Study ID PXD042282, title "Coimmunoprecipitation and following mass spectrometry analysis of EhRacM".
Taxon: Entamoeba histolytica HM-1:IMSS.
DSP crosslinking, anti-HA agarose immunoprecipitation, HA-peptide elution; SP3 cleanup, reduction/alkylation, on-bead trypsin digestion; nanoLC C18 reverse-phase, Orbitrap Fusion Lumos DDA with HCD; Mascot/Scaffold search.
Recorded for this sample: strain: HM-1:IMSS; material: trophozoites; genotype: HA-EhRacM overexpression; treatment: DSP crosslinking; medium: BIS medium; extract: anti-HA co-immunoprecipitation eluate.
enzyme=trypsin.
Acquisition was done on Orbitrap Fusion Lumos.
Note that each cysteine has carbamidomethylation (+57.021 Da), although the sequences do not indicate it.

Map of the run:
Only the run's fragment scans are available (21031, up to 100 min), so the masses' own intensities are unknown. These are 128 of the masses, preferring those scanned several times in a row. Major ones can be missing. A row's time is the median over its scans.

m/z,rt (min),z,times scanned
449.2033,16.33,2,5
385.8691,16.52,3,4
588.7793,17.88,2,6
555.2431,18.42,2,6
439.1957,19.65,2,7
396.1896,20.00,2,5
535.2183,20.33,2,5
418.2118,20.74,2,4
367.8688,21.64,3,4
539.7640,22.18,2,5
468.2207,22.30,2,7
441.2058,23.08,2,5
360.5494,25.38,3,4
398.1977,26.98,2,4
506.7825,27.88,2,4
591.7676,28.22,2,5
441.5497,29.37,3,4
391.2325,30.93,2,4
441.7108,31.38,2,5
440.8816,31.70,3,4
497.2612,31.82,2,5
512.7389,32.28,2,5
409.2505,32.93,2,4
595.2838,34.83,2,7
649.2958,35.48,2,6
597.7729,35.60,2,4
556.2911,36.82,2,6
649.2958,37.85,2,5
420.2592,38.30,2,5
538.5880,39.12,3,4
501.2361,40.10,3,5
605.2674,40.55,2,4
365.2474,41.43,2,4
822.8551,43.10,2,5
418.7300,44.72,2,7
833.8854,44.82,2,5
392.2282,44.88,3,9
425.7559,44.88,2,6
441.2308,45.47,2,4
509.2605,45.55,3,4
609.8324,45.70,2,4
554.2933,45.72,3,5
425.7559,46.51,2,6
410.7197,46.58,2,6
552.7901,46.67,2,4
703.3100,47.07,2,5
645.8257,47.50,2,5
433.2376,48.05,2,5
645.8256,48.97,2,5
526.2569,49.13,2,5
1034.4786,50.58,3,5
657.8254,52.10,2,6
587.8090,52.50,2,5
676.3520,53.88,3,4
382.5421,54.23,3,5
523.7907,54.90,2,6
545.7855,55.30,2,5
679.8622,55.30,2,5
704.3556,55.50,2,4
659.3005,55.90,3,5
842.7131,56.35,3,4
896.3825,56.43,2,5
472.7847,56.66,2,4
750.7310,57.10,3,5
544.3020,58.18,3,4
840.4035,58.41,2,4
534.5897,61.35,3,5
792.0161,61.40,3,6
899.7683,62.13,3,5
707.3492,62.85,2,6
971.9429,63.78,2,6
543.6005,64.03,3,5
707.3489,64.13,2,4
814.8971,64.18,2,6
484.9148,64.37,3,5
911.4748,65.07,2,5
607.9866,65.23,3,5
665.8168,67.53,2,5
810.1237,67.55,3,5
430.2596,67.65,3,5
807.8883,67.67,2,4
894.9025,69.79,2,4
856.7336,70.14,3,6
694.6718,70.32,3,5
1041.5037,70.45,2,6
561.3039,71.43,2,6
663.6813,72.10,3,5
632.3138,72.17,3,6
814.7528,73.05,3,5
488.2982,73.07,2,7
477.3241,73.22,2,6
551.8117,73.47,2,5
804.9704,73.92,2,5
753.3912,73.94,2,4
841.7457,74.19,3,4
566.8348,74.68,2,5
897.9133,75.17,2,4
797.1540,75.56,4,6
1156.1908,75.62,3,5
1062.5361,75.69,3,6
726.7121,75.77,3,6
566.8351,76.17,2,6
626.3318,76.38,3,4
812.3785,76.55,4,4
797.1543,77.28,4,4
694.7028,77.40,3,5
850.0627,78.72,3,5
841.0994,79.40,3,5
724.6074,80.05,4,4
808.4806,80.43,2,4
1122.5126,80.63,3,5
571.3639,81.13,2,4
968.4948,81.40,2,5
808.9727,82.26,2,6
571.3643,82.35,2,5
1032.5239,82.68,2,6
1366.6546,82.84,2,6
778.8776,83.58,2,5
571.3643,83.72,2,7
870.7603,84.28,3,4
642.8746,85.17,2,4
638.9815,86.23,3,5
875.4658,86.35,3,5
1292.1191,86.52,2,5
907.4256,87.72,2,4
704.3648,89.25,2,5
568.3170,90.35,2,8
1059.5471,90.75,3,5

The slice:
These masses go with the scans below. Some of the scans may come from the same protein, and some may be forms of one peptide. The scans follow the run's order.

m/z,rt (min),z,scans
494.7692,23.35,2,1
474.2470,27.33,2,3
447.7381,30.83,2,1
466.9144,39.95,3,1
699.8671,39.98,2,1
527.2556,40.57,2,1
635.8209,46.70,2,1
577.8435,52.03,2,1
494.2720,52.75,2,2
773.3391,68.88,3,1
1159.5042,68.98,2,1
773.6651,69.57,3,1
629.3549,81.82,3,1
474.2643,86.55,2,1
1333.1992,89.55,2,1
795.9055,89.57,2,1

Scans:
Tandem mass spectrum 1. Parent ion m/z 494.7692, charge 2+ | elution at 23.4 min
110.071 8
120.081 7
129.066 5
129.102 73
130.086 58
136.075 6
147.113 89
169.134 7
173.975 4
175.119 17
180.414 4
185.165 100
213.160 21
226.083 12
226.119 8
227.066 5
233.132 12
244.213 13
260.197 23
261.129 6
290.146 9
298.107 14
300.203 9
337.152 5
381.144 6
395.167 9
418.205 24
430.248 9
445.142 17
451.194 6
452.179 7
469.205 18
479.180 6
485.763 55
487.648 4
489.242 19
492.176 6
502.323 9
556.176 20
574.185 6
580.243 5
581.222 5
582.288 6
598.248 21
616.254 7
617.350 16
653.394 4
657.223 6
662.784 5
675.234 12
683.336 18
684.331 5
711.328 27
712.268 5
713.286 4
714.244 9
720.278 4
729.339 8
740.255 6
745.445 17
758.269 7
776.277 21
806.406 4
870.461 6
Identified fragments:
m/z 147.113: y1
m/z 260.197: y2
m/z 502.323: y4
m/z 617.350: y5
m/z 745.445: y6
m/z 430.248: y7 2+
m/z 616.254: b5
m/z 729.339: b6
m/z 129.102: y1-H2O
m/z 130.086: y1-NH3
m/z 226.083: b2-H2O
m/z 227.066: b2-NH3
m/z 469.205: b4-H2O
m/z 598.248: b5-H2O
m/z 711.328: b6-H2O
m/z 485.763: precursor-H2O 2+
Putative peptide: ENKDEIIK (confident)
From: protein disulfide-isomerase (EHI_071590, C4MB38)

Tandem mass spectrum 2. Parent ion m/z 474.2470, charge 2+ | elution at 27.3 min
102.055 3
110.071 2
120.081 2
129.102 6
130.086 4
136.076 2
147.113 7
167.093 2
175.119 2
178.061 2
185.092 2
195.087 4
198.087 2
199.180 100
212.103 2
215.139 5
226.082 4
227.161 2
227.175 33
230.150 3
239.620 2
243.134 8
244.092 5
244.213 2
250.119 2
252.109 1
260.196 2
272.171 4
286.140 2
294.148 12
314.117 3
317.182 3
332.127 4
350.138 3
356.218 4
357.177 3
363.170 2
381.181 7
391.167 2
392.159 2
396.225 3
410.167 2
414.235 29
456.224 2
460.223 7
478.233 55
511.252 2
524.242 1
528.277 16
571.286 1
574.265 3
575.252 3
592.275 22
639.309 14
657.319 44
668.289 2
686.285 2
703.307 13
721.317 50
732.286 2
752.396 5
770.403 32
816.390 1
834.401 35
Identified fragments:
m/z 147.113: y1
m/z 294.148: y2
m/z 381.181: y3
m/z 478.233: y4
m/z 239.620: y4 2+
m/z 592.275: y5
m/z 721.317: y6
m/z 834.401: y7
m/z 227.175: b2
m/z 356.218: b3
m/z 129.102: y1-H2O
m/z 130.086: y1-NH3
m/z 230.150: y2-CH4SO
m/z 317.182: y3-CH4SO
m/z 363.170: y3-H2O
m/z 414.235: y4-CH4SO
m/z 460.223: y4-H2O
m/z 528.277: y5-CH4SO
m/z 574.265: y5-H2O
m/z 575.252: y5-NH3
m/z 657.319: y6-CH4SO
m/z 703.307: y6-H2O
m/z 770.403: y7-CH4SO
m/z 816.390: y7-H2O
m/z 199.180: a2
m/z 185.092: internal-PS
m/z 212.103: internal-NP
m/z 215.139: internal-LE-CO
m/z 226.082: internal-EN-H2O
m/z 243.134: internal-LE
m/z 244.092: internal-EN
m/z 314.117: internal-PSM[Oxidation]-H2O
m/z 332.127: internal-PSM[Oxidation]
m/z 357.177: internal-LEN
m/z 102.055: imm E
Putative peptide: ILENPSM[Oxidation]K (confident)
From: protein disulfide-isomerase (EHI_071590, C4MB38)

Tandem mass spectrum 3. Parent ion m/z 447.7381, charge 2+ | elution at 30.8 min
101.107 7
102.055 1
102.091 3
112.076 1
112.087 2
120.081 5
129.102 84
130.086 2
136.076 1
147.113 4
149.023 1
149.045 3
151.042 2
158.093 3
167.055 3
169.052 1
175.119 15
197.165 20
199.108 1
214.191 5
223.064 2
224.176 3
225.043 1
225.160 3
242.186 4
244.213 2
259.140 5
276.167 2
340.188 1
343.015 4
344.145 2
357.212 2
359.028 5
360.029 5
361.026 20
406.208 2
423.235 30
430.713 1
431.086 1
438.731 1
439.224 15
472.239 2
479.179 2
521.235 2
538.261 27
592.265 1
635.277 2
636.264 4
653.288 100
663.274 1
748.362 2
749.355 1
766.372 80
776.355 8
Identified fragments:
m/z 175.119: y1
m/z 276.167: y2
m/z 423.235: y3
m/z 538.261: y4
m/z 653.288: y5
m/z 766.372: y6
m/z 242.186: b2
m/z 357.212: b3
m/z 472.239: b4
m/z 158.093: y1-NH3
m/z 259.140: y2-NH3
m/z 406.208: y3-NH3
m/z 521.235: y4-NH3
m/z 635.277: y5-H2O
m/z 636.264: y5-NH3
m/z 748.362: y6-H2O
m/z 224.176: b2-H2O
m/z 225.160: b2-NH3
m/z 340.188: b3-NH3
m/z 101.107: a1
m/z 214.191: a2
m/z 438.731: precursor-H2O 2+
m/z 439.224: precursor-NH3 2+
m/z 344.145: internal-IDD
m/z 479.179: internal-DDFT
m/z 112.087: imm R-NH3
m/z 120.081: imm F
Putative peptide: KIDDFTR (confident)
From: protein disulfide-isomerase (EHI_071590, C4MB38)

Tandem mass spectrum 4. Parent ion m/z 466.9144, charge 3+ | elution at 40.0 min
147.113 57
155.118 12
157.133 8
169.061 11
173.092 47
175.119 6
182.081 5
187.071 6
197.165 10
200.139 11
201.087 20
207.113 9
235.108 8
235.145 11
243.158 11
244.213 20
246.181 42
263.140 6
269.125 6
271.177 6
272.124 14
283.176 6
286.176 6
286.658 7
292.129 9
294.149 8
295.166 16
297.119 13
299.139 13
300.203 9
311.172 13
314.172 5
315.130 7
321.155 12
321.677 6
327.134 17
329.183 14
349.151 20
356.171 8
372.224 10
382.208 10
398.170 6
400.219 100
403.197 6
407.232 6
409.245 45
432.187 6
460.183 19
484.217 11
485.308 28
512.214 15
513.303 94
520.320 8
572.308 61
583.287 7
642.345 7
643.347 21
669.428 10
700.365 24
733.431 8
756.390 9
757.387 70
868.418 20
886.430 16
Identified fragments:
m/z 147.113: y1
m/z 246.181: y2
m/z 409.245: y3
m/z 572.308: y4
m/z 286.658: y4 2+
m/z 643.347: y5
m/z 700.365: y6
m/z 757.387: y7
m/z 886.430: y8
m/z 200.139: b2
m/z 329.183: b3
m/z 400.219: b4
m/z 513.303: b5
m/z 642.345: b6
m/z 321.677: b6 2+
m/z 756.390: b8
m/z 868.418: y8-H2O
m/z 311.172: b3-H2O
m/z 382.208: b4-H2O
m/z 372.224: a4
m/z 485.308: a5
m/z 169.061: internal-EG-H2O
m/z 173.092: internal-AE-CO
m/z 187.071: internal-EG
m/z 201.087: internal-AE
m/z 207.113: internal-AY-CO
m/z 235.108: internal-AY
m/z 235.145: internal-YV-CO
m/z 263.140: internal-YV
m/z 272.124: internal-AEA
m/z 292.129: internal-GAY
m/z 299.139: internal-YY-CO
m/z 314.172: internal-EAI
m/z 315.130: internal-EGGA
m/z 327.134: internal-YY
m/z 349.151: internal-GGAY
m/z 398.170: internal-AYY
Putative peptide: KAEAIEGGAYYVK (confident)
From: protein disulfide-isomerase (EHI_071590, C4MB38)

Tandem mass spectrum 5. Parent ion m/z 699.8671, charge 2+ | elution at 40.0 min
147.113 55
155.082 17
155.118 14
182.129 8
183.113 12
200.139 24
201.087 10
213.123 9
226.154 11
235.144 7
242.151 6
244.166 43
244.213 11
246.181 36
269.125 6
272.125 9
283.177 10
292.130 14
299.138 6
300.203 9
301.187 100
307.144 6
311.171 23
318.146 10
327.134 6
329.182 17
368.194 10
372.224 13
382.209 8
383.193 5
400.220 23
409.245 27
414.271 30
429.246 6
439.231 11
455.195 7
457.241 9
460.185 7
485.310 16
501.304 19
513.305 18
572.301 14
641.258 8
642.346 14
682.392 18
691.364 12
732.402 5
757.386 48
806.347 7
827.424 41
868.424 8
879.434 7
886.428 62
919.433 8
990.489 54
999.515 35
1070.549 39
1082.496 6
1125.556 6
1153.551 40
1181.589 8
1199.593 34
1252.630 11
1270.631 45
Same neutral mass as scan 4, at another charge and at about the same time. Shared peaks include scan 4's b4, b5, b6, y1, y2, y3, y7 and y8.
Identified fragments:
m/z 147.113: y1
m/z 246.181: y2
m/z 409.245: y3
m/z 757.386: y7
m/z 886.428: y8
m/z 999.515: y9
m/z 1070.549: y10
m/z 1199.593: y11
m/z 1270.631: y12
m/z 200.139: b2
m/z 329.182: b3
m/z 400.220: b4
m/z 513.305: b5
m/z 642.346: b6
m/z 827.424: b9
m/z 990.489: b10
m/z 1153.551: b11
m/z 1252.630: b12
m/z 868.424: y8-H2O
m/z 1181.589: y11-H2O
m/z 182.129: b2-H2O
m/z 183.113: b2-NH3
m/z 311.171: b3-H2O
m/z 382.209: b4-H2O
m/z 383.193: b4-NH3
m/z 301.187: a3
m/z 372.224: a4
m/z 485.310: a5
m/z 1125.556: a11
m/z 201.087: internal-AE
m/z 272.125: internal-AEA
m/z 292.130: internal-GAY
m/z 299.138: internal-YY-CO
m/z 327.134: internal-YY
m/z 455.195: internal-GAYY
Putative peptide: KAEAIEGGAYYVK (confident)
From: protein disulfide-isomerase (EHI_071590, C4MB38)

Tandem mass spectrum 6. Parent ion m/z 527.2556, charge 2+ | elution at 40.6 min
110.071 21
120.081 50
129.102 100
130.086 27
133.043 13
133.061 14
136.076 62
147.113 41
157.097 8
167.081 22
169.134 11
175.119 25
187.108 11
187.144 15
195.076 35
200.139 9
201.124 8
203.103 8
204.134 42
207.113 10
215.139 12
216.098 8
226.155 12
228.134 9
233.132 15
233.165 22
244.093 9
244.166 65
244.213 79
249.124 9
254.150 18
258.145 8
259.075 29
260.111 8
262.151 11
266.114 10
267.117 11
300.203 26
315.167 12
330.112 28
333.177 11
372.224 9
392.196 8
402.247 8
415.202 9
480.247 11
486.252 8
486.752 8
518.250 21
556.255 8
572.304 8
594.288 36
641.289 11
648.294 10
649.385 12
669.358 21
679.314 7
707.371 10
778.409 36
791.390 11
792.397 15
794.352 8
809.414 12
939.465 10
Identified fragments:
m/z 147.113: y1
m/z 204.134: y2
m/z 333.177: y3
m/z 480.247: y4
m/z 594.288: y5
m/z 707.371: y6
m/z 778.409: y7
m/z 129.102: y1-H2O
m/z 130.086: y1-NH3
m/z 187.108: y2-NH3
m/z 315.167: y3-H2O
m/z 259.075: b2-NH3
m/z 330.112: b3-NH3
m/z 556.255: b5-H2O
m/z 518.250: precursor-H2O 2+
m/z 120.081: imm F
Putative peptide: QM[Oxidation]AINFEGK (confident)
From: Calpain family cysteine protease, putative (EHI_045290, C4LTE2)

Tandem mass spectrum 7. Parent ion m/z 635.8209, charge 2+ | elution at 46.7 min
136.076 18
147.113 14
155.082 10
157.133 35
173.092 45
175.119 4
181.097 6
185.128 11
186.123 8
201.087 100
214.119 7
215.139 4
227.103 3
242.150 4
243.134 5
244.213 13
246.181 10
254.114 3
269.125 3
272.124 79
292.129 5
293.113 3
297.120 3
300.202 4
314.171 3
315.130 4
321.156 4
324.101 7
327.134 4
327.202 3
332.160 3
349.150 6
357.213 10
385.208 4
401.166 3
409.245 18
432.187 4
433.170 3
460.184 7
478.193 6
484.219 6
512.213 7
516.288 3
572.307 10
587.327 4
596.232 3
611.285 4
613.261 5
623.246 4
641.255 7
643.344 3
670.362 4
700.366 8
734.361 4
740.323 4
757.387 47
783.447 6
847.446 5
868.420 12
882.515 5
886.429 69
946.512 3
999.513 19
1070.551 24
Compared with scan 5, this peptide measures about 128.09 Da lighter. Shared peaks include that scan's y1, y2, y3, y7, y8, y9 and y10. Shifted by that mass: scan 5's b3 to 201.087 (b2 here), b4 to 272.124 (b3 here), b5 to 385.208 (b4 here).
Identified fragments:
m/z 147.113: y1
m/z 246.181: y2
m/z 409.245: y3
m/z 572.307: y4
m/z 643.344: y5
m/z 700.366: y6
m/z 757.387: y7
m/z 886.429: y8
m/z 999.513: y9
m/z 1070.551: y10
m/z 201.087: b2
m/z 272.124: b3
m/z 385.208: b4
m/z 868.420: y8-H2O
m/z 254.114: b3-H2O
m/z 173.092: a2
m/z 357.213: a4
m/z 157.133: internal-AI-CO
m/z 185.128: internal-AI
m/z 215.139: internal-IE-CO
m/z 243.134: internal-IE
m/z 292.129: internal-GAY
m/z 314.171: internal-EAI
m/z 315.130: internal-EGGA
m/z 327.134: internal-YY
m/z 349.150: internal-GGAY
m/z 136.076: imm Y
Putative peptide: AEAIEGGAYYVK (confident)
From: protein disulfide-isomerase (EHI_071590, C4MB38)

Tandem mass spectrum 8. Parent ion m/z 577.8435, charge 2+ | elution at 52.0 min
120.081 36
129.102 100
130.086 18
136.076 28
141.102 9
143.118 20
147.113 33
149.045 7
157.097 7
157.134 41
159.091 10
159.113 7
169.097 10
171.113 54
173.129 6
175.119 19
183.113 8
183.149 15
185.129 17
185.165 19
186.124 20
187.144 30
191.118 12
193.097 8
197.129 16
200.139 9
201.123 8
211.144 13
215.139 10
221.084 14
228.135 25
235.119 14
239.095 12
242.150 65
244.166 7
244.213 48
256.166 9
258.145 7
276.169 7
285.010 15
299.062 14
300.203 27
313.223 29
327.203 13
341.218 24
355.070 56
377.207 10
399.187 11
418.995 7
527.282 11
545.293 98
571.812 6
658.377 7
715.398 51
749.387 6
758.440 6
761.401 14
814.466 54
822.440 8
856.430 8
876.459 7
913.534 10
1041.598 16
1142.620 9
Identified fragments:
m/z 147.113: y1
m/z 377.207: y3
m/z 545.293: y5
m/z 658.377: y6
m/z 715.398: y7
m/z 814.466: y8
m/z 913.534: y9
m/z 1041.598: y11
m/z 171.113: b2
m/z 242.150: b3
m/z 341.218: b4
m/z 129.102: y1-H2O
m/z 130.086: y1-NH3
m/z 258.145: y2-H2O
m/z 527.282: y5-H2O
m/z 143.118: a2
m/z 313.223: a4
m/z 228.135: internal-GAV
m/z 256.166: internal-VVG
m/z 327.203: internal-GAVV
m/z 399.187: internal-PATE
Putative peptide: IGAVVGIPATEK (confident)
From: Calpain family cysteine protease, putative (EHI_045290, C4LTE2)

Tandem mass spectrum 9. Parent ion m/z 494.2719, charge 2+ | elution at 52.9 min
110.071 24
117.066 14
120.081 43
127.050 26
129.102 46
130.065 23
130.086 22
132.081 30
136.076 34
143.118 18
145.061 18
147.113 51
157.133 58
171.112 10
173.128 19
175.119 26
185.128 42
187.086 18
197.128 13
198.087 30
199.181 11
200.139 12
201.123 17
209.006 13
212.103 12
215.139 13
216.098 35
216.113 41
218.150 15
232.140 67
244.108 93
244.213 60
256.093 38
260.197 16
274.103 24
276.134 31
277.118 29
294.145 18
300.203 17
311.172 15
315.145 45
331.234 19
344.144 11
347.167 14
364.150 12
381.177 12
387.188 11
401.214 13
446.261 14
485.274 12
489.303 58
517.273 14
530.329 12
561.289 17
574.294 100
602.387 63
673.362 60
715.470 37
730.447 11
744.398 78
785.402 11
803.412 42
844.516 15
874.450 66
Identified fragments:
m/z 147.113: y1
m/z 218.150: y2
m/z 331.234: y3
m/z 446.261: y4
m/z 561.289: y5
m/z 803.412: y7
m/z 874.450: y8
m/z 185.128: b2
m/z 129.102: y1-H2O
m/z 130.086: y1-NH3
m/z 200.139: y2-H2O
m/z 201.123: y2-NH3
m/z 785.402: y7-H2O
m/z 157.133: a2
m/z 344.144: internal-LDD
Putative peptide: IAELDDLAK (confident)
From: protein disulfide-isomerase (EHI_071590, C4MB38)
Further peaks fit a co-eluting peptide: GSELLGTALK, charge 2, m/z 494.79; its peaks: b2 145.061, y2 260.197, b3 274.103, b4 387.188, y5 489.303, y6 602.387, y7 715.470, y8 844.516

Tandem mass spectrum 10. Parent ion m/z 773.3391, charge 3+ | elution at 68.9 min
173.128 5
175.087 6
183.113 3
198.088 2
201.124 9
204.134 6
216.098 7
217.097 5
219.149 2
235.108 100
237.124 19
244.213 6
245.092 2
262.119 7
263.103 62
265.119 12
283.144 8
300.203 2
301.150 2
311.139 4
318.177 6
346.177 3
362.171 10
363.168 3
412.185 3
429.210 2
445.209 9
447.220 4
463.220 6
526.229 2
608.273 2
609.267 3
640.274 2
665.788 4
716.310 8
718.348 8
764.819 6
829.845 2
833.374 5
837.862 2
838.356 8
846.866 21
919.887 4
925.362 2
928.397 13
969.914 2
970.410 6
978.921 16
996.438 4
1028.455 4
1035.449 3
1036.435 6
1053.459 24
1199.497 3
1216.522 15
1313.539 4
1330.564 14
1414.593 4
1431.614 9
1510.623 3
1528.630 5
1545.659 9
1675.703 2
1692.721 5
Identified fragments:
m/z 204.134: y2
m/z 318.177: y3
m/z 447.220: y4
m/z 718.348: y6
m/z 833.374: y7
m/z 996.438: y8
m/z 1053.459: y9
m/z 1216.522: y10
m/z 1330.564: y11
m/z 665.788: y11 2+
m/z 1431.614: y12
m/z 716.310: y12 2+
m/z 1545.659: y13
m/z 1692.721: y14
m/z 846.866: y14 2+
m/z 928.397: y15 2+
m/z 978.921: y16 2+
m/z 1028.455: y17 2+
m/z 263.103: b2
m/z 362.171: b3
m/z 463.220: b4
m/z 301.150: y3-NH3
m/z 429.210: y4-H2O
m/z 1035.449: y9-H2O
m/z 1036.435: y9-NH3
m/z 1199.497: y10-NH3
m/z 1313.539: y11-NH3
m/z 1414.593: y12-NH3
m/z 1528.630: y13-NH3
m/z 764.819: y13-NH3 2+
m/z 1675.703: y14-NH3
m/z 837.862: y14-H2O 2+
m/z 838.356: y14-NH3 2+
m/z 919.887: y15-NH3 2+
m/z 969.914: y16-H2O 2+
m/z 970.410: y16-NH3 2+
m/z 245.092: b2-H2O
m/z 445.209: b4-H2O
m/z 608.273: b5-H2O
m/z 235.108: a2
m/z 173.128: internal-VT-CO
m/z 183.113: internal-VT-H2O
m/z 198.088: internal-NT-H2O
m/z 201.124: internal-VT
m/z 216.098: internal-NT
m/z 237.124: internal-TY-CO
m/z 262.119: internal-FN
m/z 265.119: internal-TY
m/z 283.144: internal-YF-CO
m/z 311.139: internal-YF
m/z 363.168: internal-FNT
m/z 412.185: internal-TYF
m/z 526.229: internal-TYFN
Putative peptide: DFVTYFNTNYGYDRDENGK (confident)
From: protein disulfide-isomerase (EHI_071590, C4MB38)

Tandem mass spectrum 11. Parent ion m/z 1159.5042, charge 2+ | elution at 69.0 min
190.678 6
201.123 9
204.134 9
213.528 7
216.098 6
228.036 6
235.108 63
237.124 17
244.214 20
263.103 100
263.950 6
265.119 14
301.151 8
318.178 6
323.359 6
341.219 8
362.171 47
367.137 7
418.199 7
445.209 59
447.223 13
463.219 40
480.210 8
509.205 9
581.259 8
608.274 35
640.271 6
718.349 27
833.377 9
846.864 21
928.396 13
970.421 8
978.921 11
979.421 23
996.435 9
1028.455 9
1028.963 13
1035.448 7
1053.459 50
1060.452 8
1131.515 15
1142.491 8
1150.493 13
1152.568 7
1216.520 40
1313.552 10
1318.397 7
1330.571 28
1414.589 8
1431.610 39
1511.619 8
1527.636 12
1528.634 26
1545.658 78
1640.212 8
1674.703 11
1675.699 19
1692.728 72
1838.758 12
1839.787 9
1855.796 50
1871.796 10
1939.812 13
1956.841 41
Same neutral mass as scan 10, in a different charge state and at about the same time. Recurring here: scan 10's y11, y12, y13, y14, y14 2+, y15 2+, y16 2+ and y17 2+.
Identified fragments:
m/z 204.134: y2
m/z 318.178: y3
m/z 447.223: y4
m/z 718.349: y6
m/z 833.377: y7
m/z 996.435: y8
m/z 1053.459: y9
m/z 1216.520: y10
m/z 1330.571: y11
m/z 1431.610: y12
m/z 1545.658: y13
m/z 1692.728: y14
m/z 846.864: y14 2+
m/z 1855.796: y15
m/z 928.396: y15 2+
m/z 1956.841: y16
m/z 978.921: y16 2+
m/z 1028.455: y17 2+
m/z 263.103: b2
m/z 362.171: b3
m/z 463.219: b4
m/z 1871.796: b15
m/z 301.151: y3-NH3
m/z 979.421: y8-NH3
m/z 1035.448: y9-H2O
m/z 1313.552: y11-NH3
m/z 1414.589: y12-NH3
m/z 1527.636: y13-H2O
m/z 1528.634: y13-NH3
m/z 1674.703: y14-H2O
m/z 1675.699: y14-NH3
m/z 1838.758: y15-NH3
m/z 1939.812: y16-NH3
m/z 445.209: b4-H2O
m/z 608.274: b5-H2O
m/z 970.421: b8-H2O
m/z 235.108: a2
m/z 1150.493: precursor-H2O 2+
m/z 201.123: internal-VT
m/z 216.098: internal-NT
m/z 237.124: internal-TY-CO
m/z 265.119: internal-TY
m/z 1028.963: y17 2+ iso1
Putative peptide: DFVTYFNTNYGYDRDENGK (confident)
From: protein disulfide-isomerase (EHI_071590, C4MB38)

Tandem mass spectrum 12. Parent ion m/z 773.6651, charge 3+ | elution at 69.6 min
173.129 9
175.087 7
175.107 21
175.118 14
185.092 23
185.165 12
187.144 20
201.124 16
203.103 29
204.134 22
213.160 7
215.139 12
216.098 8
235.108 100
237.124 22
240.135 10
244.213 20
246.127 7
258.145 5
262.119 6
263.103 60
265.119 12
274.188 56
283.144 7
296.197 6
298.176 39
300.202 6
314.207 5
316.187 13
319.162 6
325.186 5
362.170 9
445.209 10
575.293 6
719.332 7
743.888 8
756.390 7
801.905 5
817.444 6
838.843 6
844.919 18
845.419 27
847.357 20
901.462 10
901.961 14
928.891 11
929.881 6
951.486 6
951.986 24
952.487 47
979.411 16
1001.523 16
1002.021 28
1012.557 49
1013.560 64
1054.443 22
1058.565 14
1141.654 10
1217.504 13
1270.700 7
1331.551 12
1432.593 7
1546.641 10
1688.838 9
Compared with scan 10, the neutral mass is about 0.98 Da heavier. Recurring here: that scan's b2, b3 and y2. Moved by the same mass: that scan's y3 to 319.162, y6 to 719.332, y9 to 1054.443, y10 to 1217.504, y11 to 1331.551.
Identified fragments:
m/z 204.134: y2
m/z 319.162: y3
m/z 719.332: y6
m/z 1054.443: y9
m/z 1217.504: y10
m/z 1331.551: y11
m/z 1432.593: y12
m/z 1546.641: y13
m/z 847.357: y14 2+
m/z 928.891: y15 2+
m/z 979.411: y16 2+
m/z 263.103: b2
m/z 362.170: b3
m/z 838.843: y14-NH3 2+
m/z 445.209: b4-H2O
m/z 235.108: a2
Putative peptide: DFVTYFNTNYGYDRDEN[Deamidated]GK (confident)
From: protein disulfide-isomerase (EHI_071590, C4MB38)

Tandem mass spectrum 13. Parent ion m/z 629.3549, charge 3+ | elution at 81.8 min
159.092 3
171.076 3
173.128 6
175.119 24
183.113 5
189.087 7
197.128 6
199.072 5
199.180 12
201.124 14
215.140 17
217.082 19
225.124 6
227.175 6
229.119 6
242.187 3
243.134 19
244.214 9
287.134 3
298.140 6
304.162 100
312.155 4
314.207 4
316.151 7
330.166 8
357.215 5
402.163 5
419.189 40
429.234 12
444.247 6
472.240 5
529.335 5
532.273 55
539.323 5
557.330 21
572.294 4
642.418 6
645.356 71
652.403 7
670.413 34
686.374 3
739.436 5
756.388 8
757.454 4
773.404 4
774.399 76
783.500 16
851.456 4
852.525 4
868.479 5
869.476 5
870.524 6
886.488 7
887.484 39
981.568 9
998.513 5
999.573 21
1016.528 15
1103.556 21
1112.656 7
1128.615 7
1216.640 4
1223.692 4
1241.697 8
Identified fragments:
m/z 175.119: y1
m/z 304.162: y2
m/z 419.189: y3
m/z 532.273: y4
m/z 645.356: y5
m/z 774.399: y6
m/z 887.484: y7
m/z 1016.528: y8
m/z 1103.556: y9
m/z 1216.640: y10
m/z 242.187: b2
m/z 357.215: b3
m/z 444.247: b4
m/z 557.330: b5
m/z 670.413: b6
m/z 783.500: b7
m/z 870.524: b8
m/z 999.573: b9
m/z 1112.656: b10
m/z 1241.697: b11
m/z 287.134: y2-NH3
m/z 402.163: y3-NH3
m/z 756.388: y6-H2O
m/z 869.476: y7-H2O
m/z 998.513: y8-H2O
m/z 539.323: b5-H2O
m/z 652.403: b6-H2O
m/z 852.525: b8-H2O
m/z 981.568: b9-H2O
m/z 1223.692: b11-H2O
m/z 529.335: a5
m/z 642.418: a6
m/z 173.128: internal-SL-CO
m/z 183.113: internal-SL-H2O
m/z 189.087: internal-SE-CO
m/z 199.072: internal-SE-H2O
m/z 199.180: internal-LI-CO
m/z 201.124: internal-SL
m/z 215.140: internal-EL-CO
m/z 217.082: internal-SE
m/z 225.124: internal-EL-H2O
m/z 227.175: internal-LI
m/z 229.119: internal-ID
m/z 243.134: internal-EL
m/z 298.140: internal-DSL-H2O
m/z 312.155: internal-LSE-H2O
m/z 314.207: internal-SLI
m/z 316.151: internal-DSL
m/z 330.166: internal-LSE
m/z 429.234: internal-DSLI
Putative peptide: IKDSLILSELELIDER (confident)
From: Malate dehydrogenase (EHI_067860, A0A8U0WPL4)

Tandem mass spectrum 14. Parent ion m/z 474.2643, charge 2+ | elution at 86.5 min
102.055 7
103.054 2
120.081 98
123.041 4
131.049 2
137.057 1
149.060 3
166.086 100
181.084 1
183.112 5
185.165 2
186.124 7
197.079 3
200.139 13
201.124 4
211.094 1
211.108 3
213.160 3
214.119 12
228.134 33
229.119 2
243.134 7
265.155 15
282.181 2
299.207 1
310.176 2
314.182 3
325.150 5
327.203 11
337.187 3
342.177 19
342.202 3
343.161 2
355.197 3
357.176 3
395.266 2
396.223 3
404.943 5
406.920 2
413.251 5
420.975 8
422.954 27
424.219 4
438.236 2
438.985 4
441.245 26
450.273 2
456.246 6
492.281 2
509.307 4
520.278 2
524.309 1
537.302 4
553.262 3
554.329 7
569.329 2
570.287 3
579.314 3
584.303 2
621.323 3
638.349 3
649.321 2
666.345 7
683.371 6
Identified fragments:
m/z 166.086: y1
m/z 265.155: y2
m/z 228.134: b2
m/z 342.177: b3
m/z 441.245: b4
m/z 554.329: b5
m/z 683.371: b6
m/z 211.108: b2-NH3
m/z 325.150: b3-NH3
m/z 424.219: b4-NH3
m/z 537.302: b5-NH3
m/z 666.345: b6-NH3
m/z 200.139: a2
m/z 314.182: a3
m/z 413.251: a4
m/z 185.165: internal-VL-CO
m/z 186.124: internal-NV-CO
m/z 201.124: internal-EV-CO
m/z 213.160: internal-VL
m/z 214.119: internal-NV
m/z 229.119: internal-EV
m/z 243.134: internal-LE
m/z 327.203: internal-LNV
m/z 342.202: internal-VLE
m/z 456.246: internal-NVLE
m/z 102.055: imm E
m/z 120.081: imm F
Putative peptide: NLNVLEVF (confident)
From: protein disulfide-isomerase (EHI_071590, C4MB38)

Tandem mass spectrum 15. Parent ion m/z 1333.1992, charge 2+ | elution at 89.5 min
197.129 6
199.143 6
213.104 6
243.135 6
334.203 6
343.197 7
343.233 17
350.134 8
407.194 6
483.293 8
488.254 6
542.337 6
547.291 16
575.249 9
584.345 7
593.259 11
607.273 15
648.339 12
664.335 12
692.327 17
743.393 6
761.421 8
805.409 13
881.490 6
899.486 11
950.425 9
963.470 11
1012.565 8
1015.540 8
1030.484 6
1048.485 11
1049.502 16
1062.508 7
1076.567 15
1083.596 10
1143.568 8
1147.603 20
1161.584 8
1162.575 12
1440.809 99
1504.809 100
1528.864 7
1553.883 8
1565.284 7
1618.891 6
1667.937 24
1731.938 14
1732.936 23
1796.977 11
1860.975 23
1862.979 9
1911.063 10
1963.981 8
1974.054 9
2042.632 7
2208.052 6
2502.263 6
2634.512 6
Identified fragments:
m/z 343.233: y3
m/z 547.291: y5
m/z 648.339: y6
m/z 761.421: y7
m/z 963.470: y9
m/z 1076.567: y10
m/z 1147.603: y11
m/z 1504.809: y14
m/z 1731.938: y17
m/z 1860.975: y18
m/z 1974.054: y19
m/z 199.143: b2
m/z 343.197: b4
m/z 692.327: b7
m/z 805.409: b8
m/z 1048.485: b11
m/z 1161.584: b12
m/z 483.293: y5-CH4SO
m/z 899.486: y9-CH4SO
m/z 1012.565: y10-CH4SO
m/z 1440.809: y14-CH4SO
m/z 1667.937: y17-CH4SO
m/z 1796.977: y18-CH4SO
m/z 488.254: b5-H2O
m/z 1030.484: b11-H2O
m/z 1143.568: b12-H2O
m/z 197.129: internal-PV
m/z 243.135: internal-EI
m/z 350.134: internal-YGE
m/z 407.194: internal-VGSY
m/z 542.337: internal-PFLAL
m/z 1732.936: y17 iso1
Putative peptide: VVGSYGEIEGGIPFLALSDLTGM[Oxidation]PVK (confident)
From: Calpain family cysteine protease, putative (EHI_045290, C4LTE2)

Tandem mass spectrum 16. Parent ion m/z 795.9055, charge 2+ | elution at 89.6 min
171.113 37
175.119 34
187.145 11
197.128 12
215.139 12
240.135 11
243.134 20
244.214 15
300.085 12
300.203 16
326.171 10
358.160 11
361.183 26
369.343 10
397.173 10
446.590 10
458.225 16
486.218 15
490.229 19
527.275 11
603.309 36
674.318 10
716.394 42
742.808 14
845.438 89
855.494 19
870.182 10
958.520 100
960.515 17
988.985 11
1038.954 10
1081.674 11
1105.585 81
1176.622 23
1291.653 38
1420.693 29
Identified fragments:
m/z 175.119: y1
m/z 361.183: y3
m/z 490.229: y4
m/z 603.309: y5
m/z 716.394: y6
m/z 845.438: y7
m/z 958.520: y8
m/z 1105.585: y9
m/z 1176.622: y10
m/z 1291.653: y11
m/z 1420.693: y12
m/z 171.113: b2
m/z 486.218: b5
m/z 397.173: b4-H2O
m/z 458.225: a5
m/z 215.139: internal-LE-CO
m/z 243.134: internal-LE
m/z 358.160: internal-LED
Putative peptide: GLEDAFIEIIEADR (confident)
From: ABC transporter, putative (EHI_197670, A0A8U0WPR8)

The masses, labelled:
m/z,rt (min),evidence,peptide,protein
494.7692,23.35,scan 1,ENKDEIIK,protein disulfide-isomerase (C4MB38)
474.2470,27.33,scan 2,ILENPSM[Oxidation]K,protein disulfide-isomerase (C4MB38)
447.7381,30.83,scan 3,KIDDFTR,protein disulfide-isomerase (C4MB38)
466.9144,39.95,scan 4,KAEAIEGGAYYVK,protein disulfide-isomerase (C4MB38)
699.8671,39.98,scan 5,KAEAIEGGAYYVK,protein disulfide-isomerase (C4MB38)
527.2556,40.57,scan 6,QM[Oxidation]AINFEGK,"Calpain family cysteine protease, putative (C4LTE2)"
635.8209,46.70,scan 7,AEAIEGGAYYVK,protein disulfide-isomerase (C4MB38)
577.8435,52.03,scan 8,IGAVVGIPATEK,"Calpain family cysteine protease, putative (C4LTE2)"
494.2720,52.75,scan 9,IAELDDLAK,protein disulfide-isomerase (C4MB38)
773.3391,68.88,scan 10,DFVTYFNTNYGYDRDENGK,protein disulfide-isomerase (C4MB38)
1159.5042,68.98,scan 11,DFVTYFNTNYGYDRDENGK,protein disulfide-isomerase (C4MB38)
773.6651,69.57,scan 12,DFVTYFNTNYGYDRDEN[Deamidated]GK,protein disulfide-isomerase (C4MB38)
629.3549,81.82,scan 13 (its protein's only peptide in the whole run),IKDSLILSELELIDER,Malate dehydrogenase (A0A8U0WPL4) (rests on one peptide)
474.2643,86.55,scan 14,NLNVLEVF,protein disulfide-isomerase (C4MB38)
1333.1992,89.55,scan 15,VVGSYGEIEGGIPFLALSDLTGM[Oxidation]PVK,"Calpain family cysteine protease, putative (C4LTE2)"
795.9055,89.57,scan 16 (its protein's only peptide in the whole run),GLEDAFIEIIEADR,"ABC transporter, putative (A0A8U0WPR8) (rests on one peptide)"

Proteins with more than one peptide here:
- Scans 1, 2, 3, 4, 5, 7, 9, 10, 11, 12 and 14: 8 peptides of protein disulfide-isomerase (EHI_071590, C4MB38). These scans cover residues 261-279, 287-295, 301-321, 344-351 and 354-368 of its 368 residues.
- Scans 6, 8 and 15: 3 peptides of Calpain family cysteine protease, putative (EHI_045290, C4LTE2). These scans cover residues 133-158, 299-307 and 393-404 of its 473 residues.